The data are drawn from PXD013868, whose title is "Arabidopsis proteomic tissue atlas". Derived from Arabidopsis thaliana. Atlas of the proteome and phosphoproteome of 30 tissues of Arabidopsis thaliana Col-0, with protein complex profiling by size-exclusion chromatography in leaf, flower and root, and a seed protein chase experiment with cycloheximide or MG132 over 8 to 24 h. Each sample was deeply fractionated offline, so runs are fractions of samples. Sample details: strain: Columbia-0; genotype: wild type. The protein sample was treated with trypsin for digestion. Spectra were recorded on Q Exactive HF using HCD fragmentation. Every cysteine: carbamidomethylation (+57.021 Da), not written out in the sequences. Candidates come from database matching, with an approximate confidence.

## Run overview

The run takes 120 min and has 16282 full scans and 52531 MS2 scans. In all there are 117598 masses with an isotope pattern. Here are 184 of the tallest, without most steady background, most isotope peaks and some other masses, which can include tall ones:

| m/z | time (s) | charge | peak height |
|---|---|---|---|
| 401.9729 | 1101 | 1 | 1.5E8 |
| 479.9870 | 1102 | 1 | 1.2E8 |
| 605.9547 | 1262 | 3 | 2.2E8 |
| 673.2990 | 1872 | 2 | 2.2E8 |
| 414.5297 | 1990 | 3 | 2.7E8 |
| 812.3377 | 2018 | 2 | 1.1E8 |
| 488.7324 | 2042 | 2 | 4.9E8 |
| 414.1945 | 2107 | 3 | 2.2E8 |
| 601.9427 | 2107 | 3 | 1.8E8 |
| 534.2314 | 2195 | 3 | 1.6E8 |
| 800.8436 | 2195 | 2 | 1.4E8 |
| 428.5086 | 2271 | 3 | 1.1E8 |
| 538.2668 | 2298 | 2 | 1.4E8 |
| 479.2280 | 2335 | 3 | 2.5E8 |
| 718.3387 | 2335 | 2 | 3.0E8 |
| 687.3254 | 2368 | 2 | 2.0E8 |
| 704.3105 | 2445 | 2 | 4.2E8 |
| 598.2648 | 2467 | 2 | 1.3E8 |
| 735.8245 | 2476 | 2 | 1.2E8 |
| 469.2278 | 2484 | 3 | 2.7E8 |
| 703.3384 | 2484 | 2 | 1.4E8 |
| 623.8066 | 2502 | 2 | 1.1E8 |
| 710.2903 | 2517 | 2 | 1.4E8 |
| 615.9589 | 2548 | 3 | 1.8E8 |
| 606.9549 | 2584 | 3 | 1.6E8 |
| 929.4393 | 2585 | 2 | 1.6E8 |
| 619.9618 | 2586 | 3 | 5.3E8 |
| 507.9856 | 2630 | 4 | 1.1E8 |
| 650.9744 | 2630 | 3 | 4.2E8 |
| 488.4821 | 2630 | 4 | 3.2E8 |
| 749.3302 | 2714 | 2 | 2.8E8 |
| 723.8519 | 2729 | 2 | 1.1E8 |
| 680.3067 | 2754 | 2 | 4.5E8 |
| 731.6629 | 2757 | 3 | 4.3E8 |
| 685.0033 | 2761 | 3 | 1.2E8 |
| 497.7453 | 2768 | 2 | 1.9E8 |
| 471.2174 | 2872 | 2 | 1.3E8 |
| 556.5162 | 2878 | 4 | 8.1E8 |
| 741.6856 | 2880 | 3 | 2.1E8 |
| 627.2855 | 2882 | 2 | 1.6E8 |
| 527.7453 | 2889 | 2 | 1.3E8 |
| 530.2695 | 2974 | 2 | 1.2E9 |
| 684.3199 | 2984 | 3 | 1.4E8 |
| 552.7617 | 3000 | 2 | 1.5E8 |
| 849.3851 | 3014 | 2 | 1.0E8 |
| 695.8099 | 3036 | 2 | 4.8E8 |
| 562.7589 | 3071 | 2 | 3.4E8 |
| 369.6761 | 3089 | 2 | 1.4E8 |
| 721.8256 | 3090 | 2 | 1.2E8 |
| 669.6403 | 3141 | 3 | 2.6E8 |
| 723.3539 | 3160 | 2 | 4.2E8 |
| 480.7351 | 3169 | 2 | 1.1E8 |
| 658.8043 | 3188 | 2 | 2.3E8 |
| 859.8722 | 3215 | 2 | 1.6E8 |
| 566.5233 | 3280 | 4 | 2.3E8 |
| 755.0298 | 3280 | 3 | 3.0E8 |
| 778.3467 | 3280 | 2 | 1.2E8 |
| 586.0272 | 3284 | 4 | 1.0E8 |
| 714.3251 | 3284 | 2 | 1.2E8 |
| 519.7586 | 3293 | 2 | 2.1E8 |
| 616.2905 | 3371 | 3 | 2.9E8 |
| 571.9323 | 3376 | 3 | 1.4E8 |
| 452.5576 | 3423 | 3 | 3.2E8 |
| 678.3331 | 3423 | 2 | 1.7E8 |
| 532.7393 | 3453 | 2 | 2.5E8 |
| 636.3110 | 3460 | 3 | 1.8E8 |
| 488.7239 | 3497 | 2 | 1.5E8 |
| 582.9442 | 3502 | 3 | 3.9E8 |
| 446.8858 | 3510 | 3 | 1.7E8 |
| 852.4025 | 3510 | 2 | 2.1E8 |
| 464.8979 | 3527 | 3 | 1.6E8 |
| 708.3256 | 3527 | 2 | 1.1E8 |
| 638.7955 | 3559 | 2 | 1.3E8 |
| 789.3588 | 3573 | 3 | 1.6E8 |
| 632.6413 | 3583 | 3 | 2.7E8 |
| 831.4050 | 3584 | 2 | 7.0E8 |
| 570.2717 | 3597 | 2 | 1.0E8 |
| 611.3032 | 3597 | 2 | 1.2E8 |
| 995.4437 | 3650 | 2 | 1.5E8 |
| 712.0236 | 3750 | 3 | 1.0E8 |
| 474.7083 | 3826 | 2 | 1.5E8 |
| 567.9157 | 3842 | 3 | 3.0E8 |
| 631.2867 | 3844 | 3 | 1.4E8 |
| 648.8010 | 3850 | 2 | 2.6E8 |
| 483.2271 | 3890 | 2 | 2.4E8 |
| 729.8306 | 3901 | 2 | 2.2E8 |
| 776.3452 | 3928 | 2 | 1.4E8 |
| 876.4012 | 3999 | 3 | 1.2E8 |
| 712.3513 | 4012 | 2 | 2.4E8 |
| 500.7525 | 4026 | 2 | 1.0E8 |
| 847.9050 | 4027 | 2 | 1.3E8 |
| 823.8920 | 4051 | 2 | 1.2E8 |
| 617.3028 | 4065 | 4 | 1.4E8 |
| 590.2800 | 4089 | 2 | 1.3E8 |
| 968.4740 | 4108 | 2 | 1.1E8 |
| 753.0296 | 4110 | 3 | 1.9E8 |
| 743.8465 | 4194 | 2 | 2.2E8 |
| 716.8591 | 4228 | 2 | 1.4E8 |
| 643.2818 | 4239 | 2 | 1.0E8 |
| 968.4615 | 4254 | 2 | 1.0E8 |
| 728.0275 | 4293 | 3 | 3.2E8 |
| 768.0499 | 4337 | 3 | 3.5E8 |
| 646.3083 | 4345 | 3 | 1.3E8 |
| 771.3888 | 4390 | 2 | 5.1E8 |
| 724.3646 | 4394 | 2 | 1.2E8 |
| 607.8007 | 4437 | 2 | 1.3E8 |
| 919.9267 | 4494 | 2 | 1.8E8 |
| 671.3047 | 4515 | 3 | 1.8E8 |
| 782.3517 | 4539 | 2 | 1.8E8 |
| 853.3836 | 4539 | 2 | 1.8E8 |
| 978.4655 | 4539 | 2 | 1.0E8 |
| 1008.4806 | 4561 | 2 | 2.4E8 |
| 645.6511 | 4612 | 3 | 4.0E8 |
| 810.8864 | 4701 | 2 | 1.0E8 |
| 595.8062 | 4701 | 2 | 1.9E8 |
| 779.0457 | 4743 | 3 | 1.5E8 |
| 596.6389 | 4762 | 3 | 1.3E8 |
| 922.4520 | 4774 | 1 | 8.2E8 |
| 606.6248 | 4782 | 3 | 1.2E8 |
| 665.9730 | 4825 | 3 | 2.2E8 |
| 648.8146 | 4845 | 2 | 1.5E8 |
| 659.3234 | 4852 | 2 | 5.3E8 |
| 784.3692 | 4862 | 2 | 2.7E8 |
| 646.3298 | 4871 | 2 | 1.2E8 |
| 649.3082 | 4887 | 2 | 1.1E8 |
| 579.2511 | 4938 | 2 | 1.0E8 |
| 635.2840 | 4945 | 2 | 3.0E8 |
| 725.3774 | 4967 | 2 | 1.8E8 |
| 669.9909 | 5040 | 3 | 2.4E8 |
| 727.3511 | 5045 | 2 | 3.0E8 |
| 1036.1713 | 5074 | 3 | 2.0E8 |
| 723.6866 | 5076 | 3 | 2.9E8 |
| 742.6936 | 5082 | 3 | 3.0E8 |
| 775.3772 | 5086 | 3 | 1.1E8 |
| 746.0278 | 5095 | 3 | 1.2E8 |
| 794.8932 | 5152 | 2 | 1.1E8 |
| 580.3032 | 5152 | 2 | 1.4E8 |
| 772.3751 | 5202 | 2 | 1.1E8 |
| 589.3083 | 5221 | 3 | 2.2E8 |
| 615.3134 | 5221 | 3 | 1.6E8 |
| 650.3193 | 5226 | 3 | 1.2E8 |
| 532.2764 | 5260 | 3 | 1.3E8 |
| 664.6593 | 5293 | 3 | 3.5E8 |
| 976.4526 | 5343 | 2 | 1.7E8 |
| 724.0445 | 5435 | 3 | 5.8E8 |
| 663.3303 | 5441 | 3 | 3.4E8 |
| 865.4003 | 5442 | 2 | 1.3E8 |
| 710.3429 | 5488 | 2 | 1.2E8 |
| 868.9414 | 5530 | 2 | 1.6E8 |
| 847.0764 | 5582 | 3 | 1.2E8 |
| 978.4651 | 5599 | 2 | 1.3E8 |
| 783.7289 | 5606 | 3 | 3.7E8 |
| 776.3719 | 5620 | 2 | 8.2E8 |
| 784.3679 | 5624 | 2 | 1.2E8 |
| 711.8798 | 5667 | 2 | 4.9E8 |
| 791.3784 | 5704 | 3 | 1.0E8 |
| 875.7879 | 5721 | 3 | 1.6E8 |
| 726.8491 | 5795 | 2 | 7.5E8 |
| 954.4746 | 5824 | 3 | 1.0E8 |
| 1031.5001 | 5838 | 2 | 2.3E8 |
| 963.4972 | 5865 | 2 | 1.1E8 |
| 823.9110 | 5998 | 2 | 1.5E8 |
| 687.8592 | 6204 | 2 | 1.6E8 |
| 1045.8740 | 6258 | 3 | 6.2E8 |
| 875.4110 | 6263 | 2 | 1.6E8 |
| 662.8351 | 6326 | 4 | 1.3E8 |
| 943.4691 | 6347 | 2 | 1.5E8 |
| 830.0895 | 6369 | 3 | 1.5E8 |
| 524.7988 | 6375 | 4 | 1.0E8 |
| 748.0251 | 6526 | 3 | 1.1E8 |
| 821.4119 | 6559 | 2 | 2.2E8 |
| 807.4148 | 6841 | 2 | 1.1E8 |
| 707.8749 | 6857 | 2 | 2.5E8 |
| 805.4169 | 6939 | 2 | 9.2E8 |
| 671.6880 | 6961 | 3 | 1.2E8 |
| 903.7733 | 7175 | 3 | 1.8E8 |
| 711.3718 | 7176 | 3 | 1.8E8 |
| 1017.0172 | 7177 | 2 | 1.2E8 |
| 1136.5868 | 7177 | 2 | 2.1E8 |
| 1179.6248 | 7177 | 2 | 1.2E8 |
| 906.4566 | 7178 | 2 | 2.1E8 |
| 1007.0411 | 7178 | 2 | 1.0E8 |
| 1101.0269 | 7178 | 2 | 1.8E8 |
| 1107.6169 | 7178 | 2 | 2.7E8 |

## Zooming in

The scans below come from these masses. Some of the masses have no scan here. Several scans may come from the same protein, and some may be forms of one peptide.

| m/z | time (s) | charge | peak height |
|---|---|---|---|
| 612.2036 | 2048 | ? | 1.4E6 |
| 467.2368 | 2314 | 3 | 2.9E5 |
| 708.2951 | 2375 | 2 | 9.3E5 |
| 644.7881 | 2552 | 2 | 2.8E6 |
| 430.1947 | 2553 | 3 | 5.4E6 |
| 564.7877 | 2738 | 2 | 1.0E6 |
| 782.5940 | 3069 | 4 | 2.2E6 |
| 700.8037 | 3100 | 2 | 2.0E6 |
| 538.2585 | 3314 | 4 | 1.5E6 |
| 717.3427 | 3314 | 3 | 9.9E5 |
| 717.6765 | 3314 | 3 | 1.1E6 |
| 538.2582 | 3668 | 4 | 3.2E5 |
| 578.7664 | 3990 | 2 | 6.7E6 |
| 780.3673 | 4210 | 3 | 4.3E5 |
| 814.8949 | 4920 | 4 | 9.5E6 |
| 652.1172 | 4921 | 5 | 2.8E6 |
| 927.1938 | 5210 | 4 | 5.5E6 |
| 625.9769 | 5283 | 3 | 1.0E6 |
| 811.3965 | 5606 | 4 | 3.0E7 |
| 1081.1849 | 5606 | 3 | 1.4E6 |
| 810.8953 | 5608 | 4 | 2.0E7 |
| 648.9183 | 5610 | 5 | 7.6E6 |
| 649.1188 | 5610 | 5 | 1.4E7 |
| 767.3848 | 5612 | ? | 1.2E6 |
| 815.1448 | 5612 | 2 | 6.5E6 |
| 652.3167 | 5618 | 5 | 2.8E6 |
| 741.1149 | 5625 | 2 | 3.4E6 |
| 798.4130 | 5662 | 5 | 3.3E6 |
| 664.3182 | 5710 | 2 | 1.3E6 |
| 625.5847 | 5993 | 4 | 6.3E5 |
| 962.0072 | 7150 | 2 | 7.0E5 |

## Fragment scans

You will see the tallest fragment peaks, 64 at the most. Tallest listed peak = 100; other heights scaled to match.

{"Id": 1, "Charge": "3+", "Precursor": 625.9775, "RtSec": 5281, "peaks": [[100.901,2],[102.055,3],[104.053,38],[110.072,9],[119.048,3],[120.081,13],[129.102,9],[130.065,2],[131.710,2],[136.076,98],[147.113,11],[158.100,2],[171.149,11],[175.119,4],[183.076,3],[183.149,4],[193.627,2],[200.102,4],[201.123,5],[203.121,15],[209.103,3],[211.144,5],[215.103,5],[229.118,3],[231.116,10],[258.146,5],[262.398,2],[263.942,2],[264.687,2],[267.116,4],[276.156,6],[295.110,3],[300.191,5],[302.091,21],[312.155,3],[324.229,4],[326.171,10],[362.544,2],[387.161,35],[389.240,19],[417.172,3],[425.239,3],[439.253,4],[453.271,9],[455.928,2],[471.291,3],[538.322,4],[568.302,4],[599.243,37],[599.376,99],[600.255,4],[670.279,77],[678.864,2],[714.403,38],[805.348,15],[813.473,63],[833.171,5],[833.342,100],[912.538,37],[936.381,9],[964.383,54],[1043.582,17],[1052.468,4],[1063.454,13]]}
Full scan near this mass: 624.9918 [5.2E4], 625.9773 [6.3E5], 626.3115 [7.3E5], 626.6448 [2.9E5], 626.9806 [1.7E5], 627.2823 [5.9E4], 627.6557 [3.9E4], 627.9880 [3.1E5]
Proposed peptides:
1. RDDPDAYMVVDPLLEK (prob. 99%)
Peak assignments:
833.34  b7
599.38  y5
136.08  imm Y
670.28  b6
813.47  y7
964.38  b8
104.05  imm M
714.40  y6
912.54  y8
599.24  b5
387.16  b3
389.24  y3
1043.58  y9
805.35  a7
203.12  int(MV-CO)
1063.45  b9
147.11  y1
326.17  int(DPL)
231.12  int(MV)
453.27  int(PLLE)
936.38  a8
129.10  y1-H2O
276.16  y2
215.10  int(VD)
300.19  y5 2+
258.15  y2-H2O
211.14  int(PL)
183.15  int(PL-CO)
267.12  int(YM-CO)
439.25  int(DPLL)
324.23  int(PLL)
102.06  imm E
312.16  int(VDP)
295.11  int(YM)
425.24  int(VDPL)
417.17  b7 2+

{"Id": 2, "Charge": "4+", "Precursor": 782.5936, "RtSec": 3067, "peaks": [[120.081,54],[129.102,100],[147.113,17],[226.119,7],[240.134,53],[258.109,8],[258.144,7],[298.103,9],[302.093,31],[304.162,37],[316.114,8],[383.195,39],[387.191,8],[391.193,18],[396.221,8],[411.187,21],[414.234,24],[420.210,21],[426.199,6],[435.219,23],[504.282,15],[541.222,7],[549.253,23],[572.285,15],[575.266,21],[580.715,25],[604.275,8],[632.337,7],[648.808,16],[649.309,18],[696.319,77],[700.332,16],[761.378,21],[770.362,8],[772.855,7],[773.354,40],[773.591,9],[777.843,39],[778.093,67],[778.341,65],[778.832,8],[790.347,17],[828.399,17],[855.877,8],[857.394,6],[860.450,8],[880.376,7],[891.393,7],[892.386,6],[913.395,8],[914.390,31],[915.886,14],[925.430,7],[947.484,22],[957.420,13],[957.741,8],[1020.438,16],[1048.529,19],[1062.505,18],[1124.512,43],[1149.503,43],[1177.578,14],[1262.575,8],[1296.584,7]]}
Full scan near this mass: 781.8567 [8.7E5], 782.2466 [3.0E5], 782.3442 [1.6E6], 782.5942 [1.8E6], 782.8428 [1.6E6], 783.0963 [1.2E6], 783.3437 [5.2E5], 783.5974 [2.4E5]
Proposed peptides:
1. QPNTRPHGSGSTSTHHSDDESHHSGTSER selected as M+2 (prob. 60%)
Peak assignments:
696.32  b14-NH3 2+
773.35  y7
304.16  y2
391.19  y3
226.12  b2

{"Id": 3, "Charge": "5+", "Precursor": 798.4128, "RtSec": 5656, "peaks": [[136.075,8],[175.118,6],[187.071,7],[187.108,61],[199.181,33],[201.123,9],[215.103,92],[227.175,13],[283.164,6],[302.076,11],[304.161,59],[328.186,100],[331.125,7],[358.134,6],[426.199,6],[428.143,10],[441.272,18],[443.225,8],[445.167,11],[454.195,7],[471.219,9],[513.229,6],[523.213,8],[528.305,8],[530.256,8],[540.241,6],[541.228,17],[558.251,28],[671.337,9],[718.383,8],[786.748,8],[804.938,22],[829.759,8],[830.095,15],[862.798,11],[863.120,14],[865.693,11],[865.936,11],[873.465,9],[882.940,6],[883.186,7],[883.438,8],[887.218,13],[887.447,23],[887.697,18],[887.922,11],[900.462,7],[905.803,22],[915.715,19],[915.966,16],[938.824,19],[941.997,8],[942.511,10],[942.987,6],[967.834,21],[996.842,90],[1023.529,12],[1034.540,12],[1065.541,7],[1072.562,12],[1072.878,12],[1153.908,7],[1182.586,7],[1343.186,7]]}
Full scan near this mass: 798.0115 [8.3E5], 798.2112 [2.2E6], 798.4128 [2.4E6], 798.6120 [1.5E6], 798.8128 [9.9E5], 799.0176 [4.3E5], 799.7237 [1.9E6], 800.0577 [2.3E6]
Proposed peptides:
1. DVIISGGENISSVEVENVVYHHPAVLEASVVARPDER selected as M+2 (prob. 90%)
Peak assignments:
328.19  b3
215.10  b2
996.84  y27 3+
187.11  a2
304.16  y2
199.18  int(II-CO)
804.94  y15 2+
905.80  y24 3+
967.83  y26 3+
938.82  y25 3+
441.27  b4
830.10  y22 3+ M+1
227.18  int(II)
1034.54  y28 3+
1023.53  y18 2+
1072.56  y29 3+
873.47  y16 2+
201.12  int(IS)
829.76  y22 3+
136.08  imm Y
942.00  y17 2+
786.75  y21 3+
528.31  b5
1182.59  y33 3+
187.07  int(GE)
331.13  int(SGGE)
175.12  y1
358.13  int(GGEN)

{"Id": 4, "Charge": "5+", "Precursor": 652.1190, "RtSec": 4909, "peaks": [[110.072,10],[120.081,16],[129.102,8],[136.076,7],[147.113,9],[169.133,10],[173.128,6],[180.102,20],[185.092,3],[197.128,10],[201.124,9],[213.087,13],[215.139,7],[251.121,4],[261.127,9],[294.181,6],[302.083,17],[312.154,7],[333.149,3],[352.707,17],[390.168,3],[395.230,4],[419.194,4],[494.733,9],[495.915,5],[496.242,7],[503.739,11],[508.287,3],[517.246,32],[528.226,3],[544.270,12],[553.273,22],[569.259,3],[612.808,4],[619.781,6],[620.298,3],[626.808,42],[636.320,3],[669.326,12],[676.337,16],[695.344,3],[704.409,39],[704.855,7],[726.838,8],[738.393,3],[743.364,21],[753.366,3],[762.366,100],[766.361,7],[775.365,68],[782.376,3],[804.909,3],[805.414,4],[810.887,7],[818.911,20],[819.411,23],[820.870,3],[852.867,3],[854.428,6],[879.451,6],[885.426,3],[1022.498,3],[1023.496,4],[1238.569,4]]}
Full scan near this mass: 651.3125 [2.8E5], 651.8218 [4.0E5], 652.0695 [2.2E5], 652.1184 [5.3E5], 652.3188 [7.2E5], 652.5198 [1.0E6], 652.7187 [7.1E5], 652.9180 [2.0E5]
Proposed peptides:
1. RQAEGPEHTVFVGDLAPDVTDHM[Oxidation]LTETFK (prob. 99%)
Peak assignments:
762.37  b14 2+
775.37  y13 2+
626.81  b11 2+
517.25  y13 3+
819.41  b15 2+ M+1
553.27  b10 2+
743.36  y13-CH4SO 2+
818.91  b15 2+
676.34  b12 2+
120.08  imm F
213.09  int(PD)
544.27  b10-H2O 2+
669.33  y11 2+
503.74  b9 2+
110.07  imm H
197.13  int(LT-H2O)
201.12  int(TV)
494.73  b9-H2O 2+
261.13  int(M[Oxidation]L)
147.11  y1
129.10  y1-H2O
726.84  y12 2+
704.86  b13 2+
215.14  int(LT)
312.15  int(PDV)
810.89  y14 2+
766.36  y13-H2O 2+
173.13  int(TV-CO)
854.43  b16 2+
294.18  y2
619.78  y10 2+
395.23  y3
1238.57  y10
1023.50  y8 M+1
419.19  int(FVGD)
753.37  b14-H2O 2+
738.39  y6
1022.50  y8
185.09  int(PD-CO)
569.26  y9 2+

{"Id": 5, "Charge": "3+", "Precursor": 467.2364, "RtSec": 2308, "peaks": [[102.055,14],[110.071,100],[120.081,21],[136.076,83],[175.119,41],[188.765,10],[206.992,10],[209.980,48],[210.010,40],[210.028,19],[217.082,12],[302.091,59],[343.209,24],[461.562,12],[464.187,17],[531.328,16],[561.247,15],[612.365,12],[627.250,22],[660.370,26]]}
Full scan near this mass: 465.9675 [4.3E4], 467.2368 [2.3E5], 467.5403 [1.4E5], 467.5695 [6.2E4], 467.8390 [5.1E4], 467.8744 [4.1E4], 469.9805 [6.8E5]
Proposed peptides:
1. HPDNYIEIKDR (prob. 99%)
Peak assignments:
110.07  imm H
136.08  imm Y
175.12  y1
660.37  y5
627.25  b5
464.19  b4
531.33  y4
102.06  imm E
461.56  prec-NH3 3+

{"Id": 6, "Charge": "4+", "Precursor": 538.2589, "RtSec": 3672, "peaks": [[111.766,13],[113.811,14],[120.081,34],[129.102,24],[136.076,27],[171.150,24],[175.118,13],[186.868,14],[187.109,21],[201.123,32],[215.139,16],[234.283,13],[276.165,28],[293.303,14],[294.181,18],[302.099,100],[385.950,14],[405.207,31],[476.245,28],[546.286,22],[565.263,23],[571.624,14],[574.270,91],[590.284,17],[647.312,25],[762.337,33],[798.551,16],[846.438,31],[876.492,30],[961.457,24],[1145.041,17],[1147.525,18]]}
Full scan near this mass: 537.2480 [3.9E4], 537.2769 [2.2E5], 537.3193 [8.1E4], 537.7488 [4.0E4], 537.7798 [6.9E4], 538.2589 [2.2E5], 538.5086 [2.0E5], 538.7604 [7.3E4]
Proposed peptides:
1. EDVHHSIITDLQN[Deamidated]GNAETR (prob. 90%)
Peak assignments:
574.27  b10 2+
762.34  y7
405.21  y3
276.17  y2
476.25  y4
647.31  y6
565.26  b10-H2O 2+
1147.53  b10
590.28  y5
175.12  y1

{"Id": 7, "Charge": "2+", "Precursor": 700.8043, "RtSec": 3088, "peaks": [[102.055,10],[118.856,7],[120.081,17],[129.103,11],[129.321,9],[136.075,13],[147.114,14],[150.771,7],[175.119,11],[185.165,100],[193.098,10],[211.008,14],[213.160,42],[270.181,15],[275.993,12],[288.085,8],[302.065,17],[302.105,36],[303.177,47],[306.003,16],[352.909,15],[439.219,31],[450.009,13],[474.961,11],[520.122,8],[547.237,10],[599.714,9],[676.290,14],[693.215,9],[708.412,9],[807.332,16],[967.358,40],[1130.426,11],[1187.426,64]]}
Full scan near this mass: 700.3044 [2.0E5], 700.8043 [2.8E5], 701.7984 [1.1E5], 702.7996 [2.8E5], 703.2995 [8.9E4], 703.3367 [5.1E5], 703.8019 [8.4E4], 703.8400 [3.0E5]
Proposed peptides:
1. LVGYCMEEDQR selected as M+1 (prob. 99%)
Peak assignments:
185.17  a2
303.18  y2
213.16  b2
967.36  y7
807.33  y6
270.18  b3
676.29  y5
136.08  imm Y
1130.43  y8
175.12  y1
102.06  imm E

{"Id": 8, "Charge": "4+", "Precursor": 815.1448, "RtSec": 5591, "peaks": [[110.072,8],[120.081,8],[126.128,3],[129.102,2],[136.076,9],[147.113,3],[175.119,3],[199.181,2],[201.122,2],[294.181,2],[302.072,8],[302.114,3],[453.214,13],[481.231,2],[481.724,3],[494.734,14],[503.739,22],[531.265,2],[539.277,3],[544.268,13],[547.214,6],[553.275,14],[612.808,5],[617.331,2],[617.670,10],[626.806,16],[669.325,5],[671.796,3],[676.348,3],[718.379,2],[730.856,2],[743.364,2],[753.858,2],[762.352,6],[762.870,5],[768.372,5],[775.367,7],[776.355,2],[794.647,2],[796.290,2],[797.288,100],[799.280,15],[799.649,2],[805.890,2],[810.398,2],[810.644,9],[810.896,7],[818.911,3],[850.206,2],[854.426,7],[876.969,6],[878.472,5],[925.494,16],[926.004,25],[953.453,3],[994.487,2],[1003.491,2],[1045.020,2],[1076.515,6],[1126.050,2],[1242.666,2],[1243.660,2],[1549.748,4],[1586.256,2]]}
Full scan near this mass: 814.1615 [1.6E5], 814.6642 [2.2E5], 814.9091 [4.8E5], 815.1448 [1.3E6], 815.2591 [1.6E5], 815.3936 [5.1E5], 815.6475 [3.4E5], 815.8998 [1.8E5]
Proposed peptides:
1. RQAEGPEHTVFVGDLAPDVTDHM[Oxidation]LTETFK selected as M+1 (prob. 90%)
Peak assignments:
503.74  b9 2+
626.81  b11 2+
553.28  b10 2+
494.73  b9-H2O 2+
453.21  b8 2+
544.27  b10-H2O 2+
810.64  prec-NH3 4+
120.08  imm F
110.07  imm H
854.43  b16 2+
775.37  y13 2+
810.90  y14 2+
762.35  b14 2+
1076.52  y19 2+
669.33  y11 2+
768.37  b7
1549.75  y13
676.35  b12 2+
147.11  y1
818.91  b15 2+
953.45  y17 2+
1126.05  y20 2+
743.36  y13-CH4SO 2+
129.10  y1-H2O
994.49  y18-NH3 2+
753.86  b14-NH3 2+
201.12  int(TV)
294.18  y2
810.40  prec-H2O 4+

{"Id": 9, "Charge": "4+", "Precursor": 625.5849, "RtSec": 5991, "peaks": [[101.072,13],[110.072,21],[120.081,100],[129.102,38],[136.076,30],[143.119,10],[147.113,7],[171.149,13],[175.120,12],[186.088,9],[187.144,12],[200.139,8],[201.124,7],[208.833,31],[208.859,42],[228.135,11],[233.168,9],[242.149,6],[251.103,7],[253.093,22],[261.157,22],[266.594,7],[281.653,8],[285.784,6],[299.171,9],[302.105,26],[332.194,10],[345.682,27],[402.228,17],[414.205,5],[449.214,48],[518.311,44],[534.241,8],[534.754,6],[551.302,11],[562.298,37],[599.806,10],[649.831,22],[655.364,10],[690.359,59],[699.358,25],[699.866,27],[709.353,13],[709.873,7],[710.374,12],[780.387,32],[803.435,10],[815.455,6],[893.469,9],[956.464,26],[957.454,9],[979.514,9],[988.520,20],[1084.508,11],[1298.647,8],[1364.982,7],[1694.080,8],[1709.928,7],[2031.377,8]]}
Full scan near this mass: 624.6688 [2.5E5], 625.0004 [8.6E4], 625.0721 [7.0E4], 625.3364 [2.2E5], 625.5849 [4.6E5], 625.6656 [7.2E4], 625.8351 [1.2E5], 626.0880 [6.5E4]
Proposed peptides:
1. HDPVIQIANLVTLQGEDHPFVR selected as M+1 (prob. 99%)
Peak assignments:
120.08  imm F
690.36  b6
449.21  b4
518.31  y4
562.30  b5
699.87  y12 2+ M+1
345.68  b6 2+
956.46  y8
699.36  y12 2+
649.83  y11 2+
253.09  b2
110.07  imm H
988.52  b9
402.23  b7 2+
101.07  imm Q
175.12  y1
1084.51  y9
228.14  int(NL)
551.30  b10 2+
655.36  y5
803.44  b7
186.09  int(AN)
299.17  int(IAN)
281.65  b5 2+
534.24  y9-NH3 2+
200.14  int(NL-CO)
1298.65  y11
201.12  int(VT)
242.15  int(IQ)

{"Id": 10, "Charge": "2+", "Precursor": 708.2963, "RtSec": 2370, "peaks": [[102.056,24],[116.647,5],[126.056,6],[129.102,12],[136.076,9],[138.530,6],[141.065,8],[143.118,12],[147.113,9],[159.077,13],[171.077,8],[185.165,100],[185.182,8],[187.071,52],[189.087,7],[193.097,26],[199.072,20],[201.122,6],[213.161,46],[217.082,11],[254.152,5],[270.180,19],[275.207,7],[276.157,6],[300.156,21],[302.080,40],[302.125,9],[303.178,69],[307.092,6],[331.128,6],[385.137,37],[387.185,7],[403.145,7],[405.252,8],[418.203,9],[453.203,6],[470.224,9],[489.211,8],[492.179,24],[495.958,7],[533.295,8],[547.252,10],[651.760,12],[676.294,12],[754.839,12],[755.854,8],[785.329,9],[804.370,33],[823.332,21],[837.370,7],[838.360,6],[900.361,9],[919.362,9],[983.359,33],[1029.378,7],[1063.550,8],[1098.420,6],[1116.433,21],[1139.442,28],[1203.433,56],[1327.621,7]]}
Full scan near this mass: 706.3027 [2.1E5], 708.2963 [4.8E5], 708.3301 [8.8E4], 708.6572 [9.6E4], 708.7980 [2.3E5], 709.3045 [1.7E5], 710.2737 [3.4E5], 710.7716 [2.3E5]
Proposed peptides:
1. LVGYCM[Oxidation]EEDQR (prob. 90%)
Peak assignments:
185.17  a2
303.18  y2
1203.43  y9
213.16  b2
983.36  y7
1139.44  y9-CH4SO
492.18  y7 2+
102.06  imm E
823.33  y6
270.18  b3
651.76  y10 2+
676.29  y5
547.25  y4
919.36  y7-CH4SO
418.20  y3
136.08  imm Y

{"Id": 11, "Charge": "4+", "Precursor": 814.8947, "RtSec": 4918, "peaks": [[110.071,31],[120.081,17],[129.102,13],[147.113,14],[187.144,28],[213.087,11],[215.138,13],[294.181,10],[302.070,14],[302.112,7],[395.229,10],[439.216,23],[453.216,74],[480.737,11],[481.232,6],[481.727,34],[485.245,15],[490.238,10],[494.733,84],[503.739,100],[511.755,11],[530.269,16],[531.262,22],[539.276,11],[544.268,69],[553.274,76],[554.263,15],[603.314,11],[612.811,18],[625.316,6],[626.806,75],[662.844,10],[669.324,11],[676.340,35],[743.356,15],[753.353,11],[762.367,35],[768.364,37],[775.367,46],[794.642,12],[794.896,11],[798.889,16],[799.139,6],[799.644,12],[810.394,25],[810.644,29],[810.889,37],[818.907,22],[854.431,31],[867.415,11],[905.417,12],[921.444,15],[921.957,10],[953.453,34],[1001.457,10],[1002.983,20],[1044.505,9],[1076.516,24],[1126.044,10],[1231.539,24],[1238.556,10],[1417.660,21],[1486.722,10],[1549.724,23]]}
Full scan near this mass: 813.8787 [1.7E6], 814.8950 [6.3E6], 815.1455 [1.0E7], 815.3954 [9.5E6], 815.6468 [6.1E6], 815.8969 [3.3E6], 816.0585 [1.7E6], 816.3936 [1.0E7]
Same neutral mass as scan 4, in a different charge state and at about the same time. Recurring here: scan 4's b16 2+, y1, y2, y3, y10, y11 2+, y13 2+ and y14 2+.
Proposed peptides:
1. RQAEGPEHTVFVGDLAPDVTDHM[Oxidation]LTETFK (prob. 99%)
Peak assignments:
503.74  b9 2+
494.73  b9-H2O 2+
553.27  b10 2+
626.81  b11 2+
453.22  b8 2+
544.27  b10-H2O 2+
775.37  y13 2+
810.89  y14 2+
768.36  b7
762.37  b14 2+
676.34  b12 2+
953.45  y17 2+
110.07  imm H
854.43  b16 2+
810.64  prec-NH3 4+
187.14  int(LT-CO)
810.39  prec-H2O 4+
1076.52  y19 2+
1549.72  y13
818.91  b15 2+
1002.98  y18 2+
120.08  imm F
485.25  b4
921.44  y17-CH4SO 2+
147.11  y1
129.10  y1-H2O
215.14  int(LT)
905.42  b8
213.09  int(PD)
511.76  y8 2+
669.32  y11 2+
753.35  b14-H2O 2+
867.42  y15 2+
294.18  y2
1486.72  y27 2+
1238.56  y10
1126.04  y20 2+
395.23  y3
625.32  y5

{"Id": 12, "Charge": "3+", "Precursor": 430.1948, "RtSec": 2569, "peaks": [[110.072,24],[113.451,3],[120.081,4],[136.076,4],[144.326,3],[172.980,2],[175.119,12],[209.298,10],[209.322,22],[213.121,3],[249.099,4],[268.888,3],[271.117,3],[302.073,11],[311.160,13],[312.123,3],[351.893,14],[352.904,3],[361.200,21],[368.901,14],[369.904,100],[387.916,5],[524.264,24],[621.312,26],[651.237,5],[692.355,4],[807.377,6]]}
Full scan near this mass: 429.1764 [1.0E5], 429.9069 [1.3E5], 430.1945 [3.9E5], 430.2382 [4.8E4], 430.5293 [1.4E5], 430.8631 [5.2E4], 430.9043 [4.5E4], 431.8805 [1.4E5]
Proposed peptides:
1. NTEHDAPYWR (prob. 99%)
Peak assignments:
621.31  y4
110.07  imm H
524.26  y3
361.20  y2
311.16  y4 2+
175.12  y1
807.38  y6
651.24  b6-NH3
136.08  imm Y
692.36  y5

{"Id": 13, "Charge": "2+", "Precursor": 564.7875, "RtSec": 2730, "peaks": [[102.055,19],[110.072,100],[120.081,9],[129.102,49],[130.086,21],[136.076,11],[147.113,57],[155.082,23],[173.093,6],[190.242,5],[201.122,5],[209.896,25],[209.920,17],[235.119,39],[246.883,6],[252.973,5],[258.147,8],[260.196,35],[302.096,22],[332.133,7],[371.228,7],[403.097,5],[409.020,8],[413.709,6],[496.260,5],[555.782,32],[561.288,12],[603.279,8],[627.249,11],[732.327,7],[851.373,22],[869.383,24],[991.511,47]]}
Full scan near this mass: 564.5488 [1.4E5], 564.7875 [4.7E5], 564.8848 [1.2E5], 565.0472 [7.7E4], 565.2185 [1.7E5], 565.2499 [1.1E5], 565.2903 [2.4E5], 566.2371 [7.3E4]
Proposed peptides:
1. HPDNYIEIK (prob. 98%)
Peak assignments:
110.07  imm H
147.11  y1
129.10  y1-H2O
991.51  y8
235.12  b2
260.20  y2
555.78  prec-H2O 2+
869.38  b7
851.37  b7-H2O
130.09  y1-NH3
102.06  imm E
136.08  imm Y
627.25  b5
603.28  int(PDNYI)
332.13  b3-H2O
371.23  y3-H2O
496.26  y8 2+

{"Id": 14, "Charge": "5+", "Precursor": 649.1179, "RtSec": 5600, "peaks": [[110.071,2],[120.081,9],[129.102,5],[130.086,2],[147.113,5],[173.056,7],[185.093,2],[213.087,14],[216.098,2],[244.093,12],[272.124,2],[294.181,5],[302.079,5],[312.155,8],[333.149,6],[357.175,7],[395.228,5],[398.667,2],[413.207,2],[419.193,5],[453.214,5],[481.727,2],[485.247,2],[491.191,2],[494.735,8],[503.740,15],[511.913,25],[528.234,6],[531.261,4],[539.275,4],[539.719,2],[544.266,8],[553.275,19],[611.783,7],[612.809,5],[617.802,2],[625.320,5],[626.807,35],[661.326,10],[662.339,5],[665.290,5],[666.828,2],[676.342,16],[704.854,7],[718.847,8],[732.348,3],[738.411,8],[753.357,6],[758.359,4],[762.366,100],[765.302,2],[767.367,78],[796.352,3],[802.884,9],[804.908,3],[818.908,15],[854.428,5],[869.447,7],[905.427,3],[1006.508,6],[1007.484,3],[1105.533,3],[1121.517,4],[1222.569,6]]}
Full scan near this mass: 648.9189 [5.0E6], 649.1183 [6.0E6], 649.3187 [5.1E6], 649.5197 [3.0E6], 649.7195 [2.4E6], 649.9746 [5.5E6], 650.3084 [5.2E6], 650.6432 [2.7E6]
Proposed peptides:
1. RQAEGPEHTVFVGDLAPDVTDHMLTETFK selected as M+1 (prob. 99%)
Peak assignments:
762.37  b14 2+
767.37  y13 2+
626.81  b11 2+
511.91  y13 3+
553.28  b10 2+
676.34  b12 2+
503.74  b9 2+
818.91  b15 2+
213.09  int(PD)
661.33  y11 2+
802.88  y14 2+
120.08  imm F
494.74  b9-H2O 2+
544.27  b10-H2O 2+
738.41  y6
718.85  y12 2+
312.16  int(PDV)
704.85  b13 2+
173.06  int(GD)
869.45  y7
611.78  y10 2+
357.18  int(GDLA)
753.36  b14-H2O 2+
1222.57  y10
1006.51  y8
854.43  b16 2+
665.29  int(PDVTDH)
147.11  y1
625.32  y5
453.21  b8 2+
395.23  y3
129.10  y1-H2O
419.19  int(FVGD)
294.18  y2
758.36  y13-H2O 2+
1121.52  y9
1105.53  b10
905.43  b8
110.07  imm H
272.12  int(VGD)
185.09  int(PD-CO)
130.09  y1-NH3
617.80  b11-H2O 2+
485.25  b4

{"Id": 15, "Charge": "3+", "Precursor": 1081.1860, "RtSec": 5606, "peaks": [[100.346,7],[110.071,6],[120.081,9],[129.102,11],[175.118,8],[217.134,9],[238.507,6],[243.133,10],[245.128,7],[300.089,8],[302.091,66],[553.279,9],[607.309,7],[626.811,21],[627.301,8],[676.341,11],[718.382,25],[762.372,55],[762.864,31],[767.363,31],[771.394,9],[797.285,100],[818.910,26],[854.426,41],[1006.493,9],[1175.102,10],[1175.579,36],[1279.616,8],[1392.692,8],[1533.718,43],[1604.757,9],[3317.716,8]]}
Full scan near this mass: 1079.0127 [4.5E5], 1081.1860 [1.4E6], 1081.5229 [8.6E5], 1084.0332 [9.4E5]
Proposed peptides:
1. RQAEGPEHTVFVGDLAPDVTDHMLTETFK selected as M+1 (prob. 90%)
Peak assignments:
762.37  b14 2+
1533.72  y13
854.43  b16 2+
767.36  y13 2+
818.91  b15 2+
626.81  b11 2+
676.34  b12 2+
129.10  y1-H2O
120.08  imm F
553.28  b10 2+
1604.76  y14
1006.49  y8
607.31  y5-H2O
110.07  imm H

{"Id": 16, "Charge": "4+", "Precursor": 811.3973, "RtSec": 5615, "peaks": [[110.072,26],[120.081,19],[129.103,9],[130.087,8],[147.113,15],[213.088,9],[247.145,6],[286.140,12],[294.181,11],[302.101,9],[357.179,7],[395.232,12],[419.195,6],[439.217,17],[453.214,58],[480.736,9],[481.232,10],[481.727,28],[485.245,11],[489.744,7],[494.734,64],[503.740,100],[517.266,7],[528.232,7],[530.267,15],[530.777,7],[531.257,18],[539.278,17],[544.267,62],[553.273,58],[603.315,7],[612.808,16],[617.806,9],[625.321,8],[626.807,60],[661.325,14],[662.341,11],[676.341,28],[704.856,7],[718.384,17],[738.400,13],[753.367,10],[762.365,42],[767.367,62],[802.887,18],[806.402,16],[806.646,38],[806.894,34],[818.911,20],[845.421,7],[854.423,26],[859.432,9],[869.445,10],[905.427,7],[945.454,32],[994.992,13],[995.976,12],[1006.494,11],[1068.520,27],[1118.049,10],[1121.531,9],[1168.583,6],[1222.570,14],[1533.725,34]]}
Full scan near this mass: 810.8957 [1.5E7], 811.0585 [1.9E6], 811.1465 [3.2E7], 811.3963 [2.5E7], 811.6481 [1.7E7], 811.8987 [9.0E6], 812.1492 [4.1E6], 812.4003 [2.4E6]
Proposed peptides:
1. RQAEGPEHTVFVGDLAPDVTDHMLTETFK selected as M+2 (prob. 99%)
Peak assignments:
503.74  b9 2+
494.73  b9-H2O 2+
767.37  y13 2+
544.27  b10-H2O 2+
626.81  b11 2+
453.21  b8 2+
553.27  b10 2+
762.37  b14 2+
806.65  prec-NH3 4+
1533.73  y13
806.89  prec-NH3 4+ M+1
945.45  y17 2+
676.34  b12 2+
1068.52  y19 2+
110.07  imm H
854.42  b16 2+
818.91  b15 2+
120.08  imm F
802.89  y14 2+
806.40  prec-H2O 4+
147.11  y1
661.33  y11 2+
1222.57  y10
994.99  y18 2+
738.40  y6
286.14  int(GDL)
395.23  y3
485.25  b4
1006.49  y8
294.18  y2
869.45  y7
753.37  b14-H2O 2+
1118.05  b21 2+
213.09  int(PD)
617.81  b11-H2O 2+
129.10  y1-H2O
1121.53  y9
859.43  y15 2+
625.32  y5
130.09  y1-NH3
528.23  int(PDVTD)
905.43  b8
704.86  b13 2+
357.18  int(GDLA)
845.42  b16-H2O 2+
247.15  int(VF)
419.20  int(FVGD)
1168.58  y21 2+

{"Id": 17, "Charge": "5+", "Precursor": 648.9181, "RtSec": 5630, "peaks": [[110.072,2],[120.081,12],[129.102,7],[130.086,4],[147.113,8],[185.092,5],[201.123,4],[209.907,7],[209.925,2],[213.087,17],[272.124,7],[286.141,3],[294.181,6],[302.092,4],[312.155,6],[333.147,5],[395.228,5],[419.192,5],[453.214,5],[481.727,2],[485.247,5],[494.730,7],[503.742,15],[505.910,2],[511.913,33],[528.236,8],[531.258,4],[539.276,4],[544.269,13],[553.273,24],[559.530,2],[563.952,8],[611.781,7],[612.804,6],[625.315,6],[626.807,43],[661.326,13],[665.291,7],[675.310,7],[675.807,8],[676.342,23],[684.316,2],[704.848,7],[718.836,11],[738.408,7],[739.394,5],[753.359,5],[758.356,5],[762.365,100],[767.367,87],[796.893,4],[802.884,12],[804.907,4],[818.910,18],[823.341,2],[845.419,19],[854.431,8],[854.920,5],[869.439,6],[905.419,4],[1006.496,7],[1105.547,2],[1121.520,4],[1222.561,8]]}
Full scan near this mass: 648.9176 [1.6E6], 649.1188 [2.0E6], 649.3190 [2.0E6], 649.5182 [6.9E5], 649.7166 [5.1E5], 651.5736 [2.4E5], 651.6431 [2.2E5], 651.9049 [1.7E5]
Compared with scan 11, this peptide measures about 16.00 Da lighter. Shared peaks include scan 11's b12 2+, b14 2+, b15 2+, b16 2+, y1, y2, y3 and y5. Shifted by that mass, divided by the ion's charge: scan 11's y10 to 1222.56, y11 2+ to 661.33, y13 2+ to 767.37, y14 2+ to 802.88.
Proposed peptides:
1. RQAEGPEHTVFVGDLAPDVTDHMLTETFK (prob. 99%)
Peak assignments:
762.37  b14 2+
767.37  y13 2+
626.81  b11 2+
511.91  y13 3+
553.27  b10 2+
676.34  b12 2+
845.42  b16-H2O 2+
818.91  b15 2+
213.09  int(PD)
503.74  b9 2+
544.27  b10-H2O 2+
661.33  y11 2+
802.88  y14 2+
120.08  imm F
718.84  y12 2+
147.11  y1
1222.56  y10
854.43  b16 2+
738.41  y6
494.73  b9-H2O 2+
704.85  b13 2+
129.10  y1-H2O
665.29  int(PDVTDH)
1006.50  y8
272.12  int(VGD)
611.78  y10 2+
312.16  int(PDV)
869.44  y7
625.32  y5
294.18  y2
753.36  b14-H2O 2+
419.19  int(FVGD)
185.09  int(PD-CO)
758.36  y13-H2O 2+
395.23  y3
453.21  b8 2+
485.25  b4
130.09  y1-NH3
1121.52  y9
201.12  int(TV)
905.42  b8
286.14  int(GDL)
110.07  imm H
1105.55  b10

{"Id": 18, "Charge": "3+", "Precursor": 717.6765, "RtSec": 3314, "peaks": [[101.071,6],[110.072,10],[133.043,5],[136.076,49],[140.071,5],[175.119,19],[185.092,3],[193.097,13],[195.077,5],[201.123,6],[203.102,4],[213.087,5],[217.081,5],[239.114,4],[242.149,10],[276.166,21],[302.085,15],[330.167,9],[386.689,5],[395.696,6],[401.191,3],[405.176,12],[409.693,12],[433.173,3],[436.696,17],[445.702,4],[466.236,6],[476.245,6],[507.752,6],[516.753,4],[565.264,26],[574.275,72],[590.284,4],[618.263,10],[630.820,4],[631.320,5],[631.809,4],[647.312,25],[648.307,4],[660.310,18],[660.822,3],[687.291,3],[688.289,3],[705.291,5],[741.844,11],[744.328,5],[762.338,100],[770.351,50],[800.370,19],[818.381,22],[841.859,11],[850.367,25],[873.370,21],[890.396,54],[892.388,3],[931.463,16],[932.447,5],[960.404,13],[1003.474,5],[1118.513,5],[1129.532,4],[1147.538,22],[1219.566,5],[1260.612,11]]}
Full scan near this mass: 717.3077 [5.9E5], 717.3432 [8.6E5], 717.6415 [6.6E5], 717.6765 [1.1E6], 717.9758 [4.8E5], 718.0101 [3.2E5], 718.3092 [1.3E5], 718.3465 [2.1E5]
Proposed peptides:
1. EDVHHSIITDLQN[Deamidated]GNAETR selected as M+1 (prob. 90%)
Peak assignments:
762.34  y7
574.28  b10 2+
890.40  y8
565.26  b10-H2O 2+
647.31  y6
818.38  b7
1147.54  b10
873.37  y8-NH3
276.17  y2
175.12  y1
800.37  b7-H2O
436.70  y8-H2O 2+
931.46  b8
409.69  b7 2+
1260.61  b11
618.26  b5
110.07  imm H
242.15  int(LQ)
330.17  int(ITD)
507.75  b9-H2O 2+
466.24  b8 2+
101.07  imm Q
201.12  int(SI)
476.25  y4
1118.51  y10
705.29  b6
744.33  y7-H2O
1003.47  y9
631.32  b11 2+ M+1
1219.57  y11
217.08  a2
590.28  y5
445.70  y8 2+
516.75  b9 2+
630.82  b11 2+
1129.53  b10-H2O
688.29  b6-H2O M+1
687.29  b6-H2O

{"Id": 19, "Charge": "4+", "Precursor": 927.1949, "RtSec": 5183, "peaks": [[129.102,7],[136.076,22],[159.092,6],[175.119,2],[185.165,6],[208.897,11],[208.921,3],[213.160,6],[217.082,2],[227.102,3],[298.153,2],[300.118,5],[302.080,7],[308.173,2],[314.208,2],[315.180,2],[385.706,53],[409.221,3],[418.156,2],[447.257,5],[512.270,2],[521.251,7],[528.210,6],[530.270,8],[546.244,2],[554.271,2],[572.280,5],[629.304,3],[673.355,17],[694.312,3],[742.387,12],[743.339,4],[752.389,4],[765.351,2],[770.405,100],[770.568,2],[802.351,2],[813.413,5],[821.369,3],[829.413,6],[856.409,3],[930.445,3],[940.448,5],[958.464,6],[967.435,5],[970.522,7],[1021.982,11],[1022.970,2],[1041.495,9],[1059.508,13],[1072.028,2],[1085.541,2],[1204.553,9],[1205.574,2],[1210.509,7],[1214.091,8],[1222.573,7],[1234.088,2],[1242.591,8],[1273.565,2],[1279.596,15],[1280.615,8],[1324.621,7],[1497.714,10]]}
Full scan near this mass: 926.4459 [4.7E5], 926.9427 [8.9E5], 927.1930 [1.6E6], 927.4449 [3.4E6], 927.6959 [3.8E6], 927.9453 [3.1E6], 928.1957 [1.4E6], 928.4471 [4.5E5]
Proposed peptides:
1. VAHTYGLSETYGPSTVCAWKPEWDSLPPETQAK (prob. 99%)
Peak assignments:
770.41  y7
385.71  y7 2+
136.08  imm Y
673.36  y6
1279.60  b12
1059.51  b10
742.39  b7
1021.98  y17 2+
1497.71  y13
1041.50  b10-H2O
1204.55  b11-H2O
1214.09  y21 2+
1242.59  y22 2+
1222.57  b11
521.25  b10-H2O 2+
129.10  y1-H2O
970.52  y9
958.46  b9
159.09  imm W
829.41  b8
528.21  int(PEWD)
447.26  y4
940.45  b9-H2O
813.41  y14 2+
572.28  b5
752.39  y7-H2O
227.10  int(PE)
629.30  b6
409.22  b4
308.17  b3
1085.54  y10
1205.57  y21-NH3 2+
315.18  int(WK)
554.27  b5-H2O
217.08  int(SE)
1234.09  y22-NH3 2+
418.16  int(CAW)
Likely interfering peptide: IVTSEIDQCLNEEFR/2 at m/z 926.94, with y1 175.12, b2 213.16, b3 314.21, y5 694.31, y7 967.44, y9 1210.51

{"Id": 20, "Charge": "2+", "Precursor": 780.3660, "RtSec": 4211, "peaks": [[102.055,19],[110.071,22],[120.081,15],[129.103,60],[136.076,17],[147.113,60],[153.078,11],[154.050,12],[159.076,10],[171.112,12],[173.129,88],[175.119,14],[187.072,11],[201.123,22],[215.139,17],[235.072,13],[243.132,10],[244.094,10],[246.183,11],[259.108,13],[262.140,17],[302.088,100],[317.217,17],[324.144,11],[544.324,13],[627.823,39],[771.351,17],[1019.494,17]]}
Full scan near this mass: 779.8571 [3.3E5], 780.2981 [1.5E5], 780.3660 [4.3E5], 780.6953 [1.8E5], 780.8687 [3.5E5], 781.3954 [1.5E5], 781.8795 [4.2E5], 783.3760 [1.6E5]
Proposed peptides: unknown

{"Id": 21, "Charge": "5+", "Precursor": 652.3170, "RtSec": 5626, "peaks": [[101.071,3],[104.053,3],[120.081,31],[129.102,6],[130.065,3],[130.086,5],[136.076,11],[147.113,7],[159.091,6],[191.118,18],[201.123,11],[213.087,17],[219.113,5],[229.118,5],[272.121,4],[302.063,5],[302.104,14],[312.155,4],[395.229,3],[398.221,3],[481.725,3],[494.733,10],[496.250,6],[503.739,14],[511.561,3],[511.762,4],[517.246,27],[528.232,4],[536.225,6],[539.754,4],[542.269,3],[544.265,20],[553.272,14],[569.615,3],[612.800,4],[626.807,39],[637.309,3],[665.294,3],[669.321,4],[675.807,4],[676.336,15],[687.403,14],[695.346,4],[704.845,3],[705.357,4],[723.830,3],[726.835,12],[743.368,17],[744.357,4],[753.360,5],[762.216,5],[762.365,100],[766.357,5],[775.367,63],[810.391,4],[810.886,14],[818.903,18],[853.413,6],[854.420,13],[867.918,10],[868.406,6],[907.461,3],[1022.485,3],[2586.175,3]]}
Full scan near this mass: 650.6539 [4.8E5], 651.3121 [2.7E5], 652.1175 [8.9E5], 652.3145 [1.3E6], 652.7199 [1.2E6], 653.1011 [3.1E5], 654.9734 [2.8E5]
Proposed peptides:
1. RQAEGPEHTVFVGDLAPDVTDHM[Oxidation]LTETFK selected as M+1 (prob. 98%)
Peak assignments:
762.37  b14 2+
775.37  y13 2+
626.81  b11 2+
120.08  imm F
517.25  y13 3+
544.27  b10-H2O 2+
818.90  b15 2+
743.37  y13-CH4SO 2+
213.09  int(PD)
676.34  b12 2+
503.74  b9 2+
810.89  y14 2+
553.27  b10 2+
854.42  b16 2+
726.84  y12 2+
201.12  int(TV)
494.73  b9-H2O 2+
147.11  y1
129.10  y1-H2O
868.41  y7-NH3
130.09  y1-NH3
766.36  y13-H2O 2+
229.12  int(DL)
753.36  b14-H2O 2+
528.23  int(PDVTD)
272.12  int(VGD)
312.16  int(PDV)
669.32  y11 2+
511.76  y8 2+
810.39  b15-NH3 2+
104.05  imm M
1022.49  y8
704.85  b13 2+
395.23  y3
101.07  imm Q
542.27  b5

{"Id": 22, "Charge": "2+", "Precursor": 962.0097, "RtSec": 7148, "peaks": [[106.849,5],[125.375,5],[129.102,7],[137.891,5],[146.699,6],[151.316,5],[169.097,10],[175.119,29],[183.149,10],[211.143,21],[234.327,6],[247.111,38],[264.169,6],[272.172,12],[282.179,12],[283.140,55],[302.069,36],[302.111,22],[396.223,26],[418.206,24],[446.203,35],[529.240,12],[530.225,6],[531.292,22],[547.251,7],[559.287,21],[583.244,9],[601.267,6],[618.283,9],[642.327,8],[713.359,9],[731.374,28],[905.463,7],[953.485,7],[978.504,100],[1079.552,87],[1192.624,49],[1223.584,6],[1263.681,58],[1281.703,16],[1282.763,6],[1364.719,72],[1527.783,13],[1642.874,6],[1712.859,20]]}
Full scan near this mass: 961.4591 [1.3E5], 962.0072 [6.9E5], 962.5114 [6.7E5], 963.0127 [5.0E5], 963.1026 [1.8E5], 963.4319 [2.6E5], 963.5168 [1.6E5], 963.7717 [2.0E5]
Proposed peptides:
1. IPANYTALTPLW[Dioxidation]FLDR (prob. 80%)
Peak assignments:
978.50  y7
1079.55  y8
1364.72  y11
1263.68  y10
283.14  int(PAN)
1192.62  y9
446.20  int(PANY)
175.12  y1
731.37  b7
396.22  b4
531.29  a5
211.14  b2
559.29  b5
1712.86  y14
1527.78  y12
282.18  b3
169.10  int(PA)
183.15  a2
713.36  b7-H2O
618.28  int(PANYTA)
642.33  b6-H2O
905.46  y15 2+
547.25  int(PANYT)
953.49  prec-NH3 2+
264.17  b3-H2O

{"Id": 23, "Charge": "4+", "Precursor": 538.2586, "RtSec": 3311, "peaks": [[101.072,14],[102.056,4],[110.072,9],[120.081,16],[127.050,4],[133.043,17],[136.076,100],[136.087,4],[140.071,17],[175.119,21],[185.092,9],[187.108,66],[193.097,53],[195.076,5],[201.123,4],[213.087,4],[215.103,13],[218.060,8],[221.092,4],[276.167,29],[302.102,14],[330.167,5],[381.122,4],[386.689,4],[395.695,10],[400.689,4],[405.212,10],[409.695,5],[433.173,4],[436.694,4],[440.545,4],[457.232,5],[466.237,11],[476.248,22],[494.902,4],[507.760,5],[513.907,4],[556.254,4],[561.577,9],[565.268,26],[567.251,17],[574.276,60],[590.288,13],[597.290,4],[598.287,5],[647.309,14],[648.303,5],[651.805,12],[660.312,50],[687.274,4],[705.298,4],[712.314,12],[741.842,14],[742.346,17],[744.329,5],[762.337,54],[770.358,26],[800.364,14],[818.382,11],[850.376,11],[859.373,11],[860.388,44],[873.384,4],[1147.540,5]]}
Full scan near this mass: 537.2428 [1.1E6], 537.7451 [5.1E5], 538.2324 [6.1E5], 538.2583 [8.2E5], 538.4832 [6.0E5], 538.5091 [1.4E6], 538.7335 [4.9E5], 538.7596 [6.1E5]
The same precursor as scan 6, but 6 min earlier. The peaks in common include that scan's b10 2+, y1, y2, y3, y4, y5, y6 and y7.
Proposed peptides:
1. EDVHHSIITDLQN[Deamidated]GNAETR (prob. 90%)
Peak assignments:
574.28  b10 2+
762.34  y7
276.17  y2
565.27  b10-H2O 2+
476.25  y4
175.12  y1
647.31  y6
800.36  b7-H2O
101.07  imm Q
590.29  y5
818.38  b7
466.24  b8 2+
405.21  y3
110.07  imm H
457.23  b8-H2O 2+
409.70  b7 2+
1147.54  b10
507.76  b9-H2O 2+
330.17  int(ITD)
744.33  y7-H2O
102.06  a1
400.69  b7-H2O 2+
436.69  y8-H2O 2+
705.30  b6

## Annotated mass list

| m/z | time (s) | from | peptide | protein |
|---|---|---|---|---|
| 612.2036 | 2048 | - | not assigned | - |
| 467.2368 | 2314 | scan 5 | HPDNYIEIKDR | AAE7 |
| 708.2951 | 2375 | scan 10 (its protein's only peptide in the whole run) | LVGYCM[Oxidation]EEDQR | PBL36 (rests on one peptide) |
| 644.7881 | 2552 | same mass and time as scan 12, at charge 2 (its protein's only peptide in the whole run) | NTEHDAPYWR | GCS1 (rests on one peptide) |
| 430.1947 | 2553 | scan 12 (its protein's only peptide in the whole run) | NTEHDAPYWR | GCS1 (rests on one peptide) |
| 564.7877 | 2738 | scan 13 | HPDNYIEIK | AAE7 |
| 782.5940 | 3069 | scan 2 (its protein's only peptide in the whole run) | QPNTRPHGSGSTSTHHSDDESHHSGTSER selected as M+2 (uncertain) | hypothetical protein (A0A7G2F8V5), if the peptide is right (rests on one peptide) |
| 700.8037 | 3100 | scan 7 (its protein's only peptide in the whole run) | LVGYCMEEDQR selected as M+1 | PBL36 (rests on one peptide) |
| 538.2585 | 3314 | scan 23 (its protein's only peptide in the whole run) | EDVHHSIITDLQN[Deamidated]GNAETR | POLD1 (rests on one peptide) |
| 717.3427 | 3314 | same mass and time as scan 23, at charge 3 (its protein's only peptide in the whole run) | EDVHHSIITDLQN[Deamidated]GNAETR | POLD1 (rests on one peptide) |
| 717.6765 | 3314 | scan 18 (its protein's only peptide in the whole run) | EDVHHSIITDLQN[Deamidated]GNAETR selected as M+1 | POLD1 (rests on one peptide) |
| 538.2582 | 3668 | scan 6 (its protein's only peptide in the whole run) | EDVHHSIITDLQN[Deamidated]GNAETR | POLD1 (rests on one peptide) |
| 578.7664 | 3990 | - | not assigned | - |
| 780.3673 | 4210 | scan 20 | not assigned | - |
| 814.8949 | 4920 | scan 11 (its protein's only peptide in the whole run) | RQAEGPEHTVFVGDLAPDVTDHM[Oxidation]LTETFK | RBP45C (rests on one peptide) |
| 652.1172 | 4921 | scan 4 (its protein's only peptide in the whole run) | RQAEGPEHTVFVGDLAPDVTDHM[Oxidation]LTETFK | RBP45C (rests on one peptide) |
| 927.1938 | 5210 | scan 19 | VAHTYGLSETYGPSTVCAWKPEWDSLPPETQAK | AAE7 |
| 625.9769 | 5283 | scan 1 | RDDPDAYMVVDPLLEK | CYP57 |
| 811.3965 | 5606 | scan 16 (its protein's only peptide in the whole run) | RQAEGPEHTVFVGDLAPDVTDHMLTETFK selected as M+2 | RBP45C (rests on one peptide) |
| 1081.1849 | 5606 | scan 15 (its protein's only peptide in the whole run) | RQAEGPEHTVFVGDLAPDVTDHMLTETFK selected as M+1 | RBP45C (rests on one peptide) |
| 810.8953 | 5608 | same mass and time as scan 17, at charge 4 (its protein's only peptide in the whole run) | RQAEGPEHTVFVGDLAPDVTDHMLTETFK | RBP45C (rests on one peptide) |
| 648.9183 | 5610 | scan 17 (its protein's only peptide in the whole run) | RQAEGPEHTVFVGDLAPDVTDHMLTETFK | RBP45C (rests on one peptide) |
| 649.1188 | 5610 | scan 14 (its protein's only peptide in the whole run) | RQAEGPEHTVFVGDLAPDVTDHMLTETFK selected as M+1 | RBP45C (rests on one peptide) |
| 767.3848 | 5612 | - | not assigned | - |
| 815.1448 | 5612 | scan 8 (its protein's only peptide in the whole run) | RQAEGPEHTVFVGDLAPDVTDHM[Oxidation]LTETFK selected as M+1 | RBP45C (rests on one peptide) |
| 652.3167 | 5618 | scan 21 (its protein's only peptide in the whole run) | RQAEGPEHTVFVGDLAPDVTDHM[Oxidation]LTETFK selected as M+1 | RBP45C (rests on one peptide) |
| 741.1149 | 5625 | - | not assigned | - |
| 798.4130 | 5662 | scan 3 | DVIISGGENISSVEVENVVYHHPAVLEASVVARPDER selected as M+2 | AAE7 |
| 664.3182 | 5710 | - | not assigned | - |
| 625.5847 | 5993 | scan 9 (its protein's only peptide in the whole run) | HDPVIQIANLVTLQGEDHPFVR selected as M+1 | POLD1 (rests on one peptide) |
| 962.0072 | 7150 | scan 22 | IPANYTALTPLW[Dioxidation]FLDR (uncertain) | AAE7, if the peptide is right |

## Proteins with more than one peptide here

- Scans 3, 5, 13 and 19: 4 peptides of Acetate/butyrate--CoA ligase AAE7, peroxisomal (AAE7, Q8VZF1). These scans cover residues 339-371, 443-453 and 456-492 of its 569 residues. Scan 22 may belong here too.
- Scans 6, 9, 18 and 23: 2 peptides of DNA polymerase delta catalytic subunit (POLD1, Q9LVN7). These scans cover residues 327-348 and 483-501 of its 1095 residues.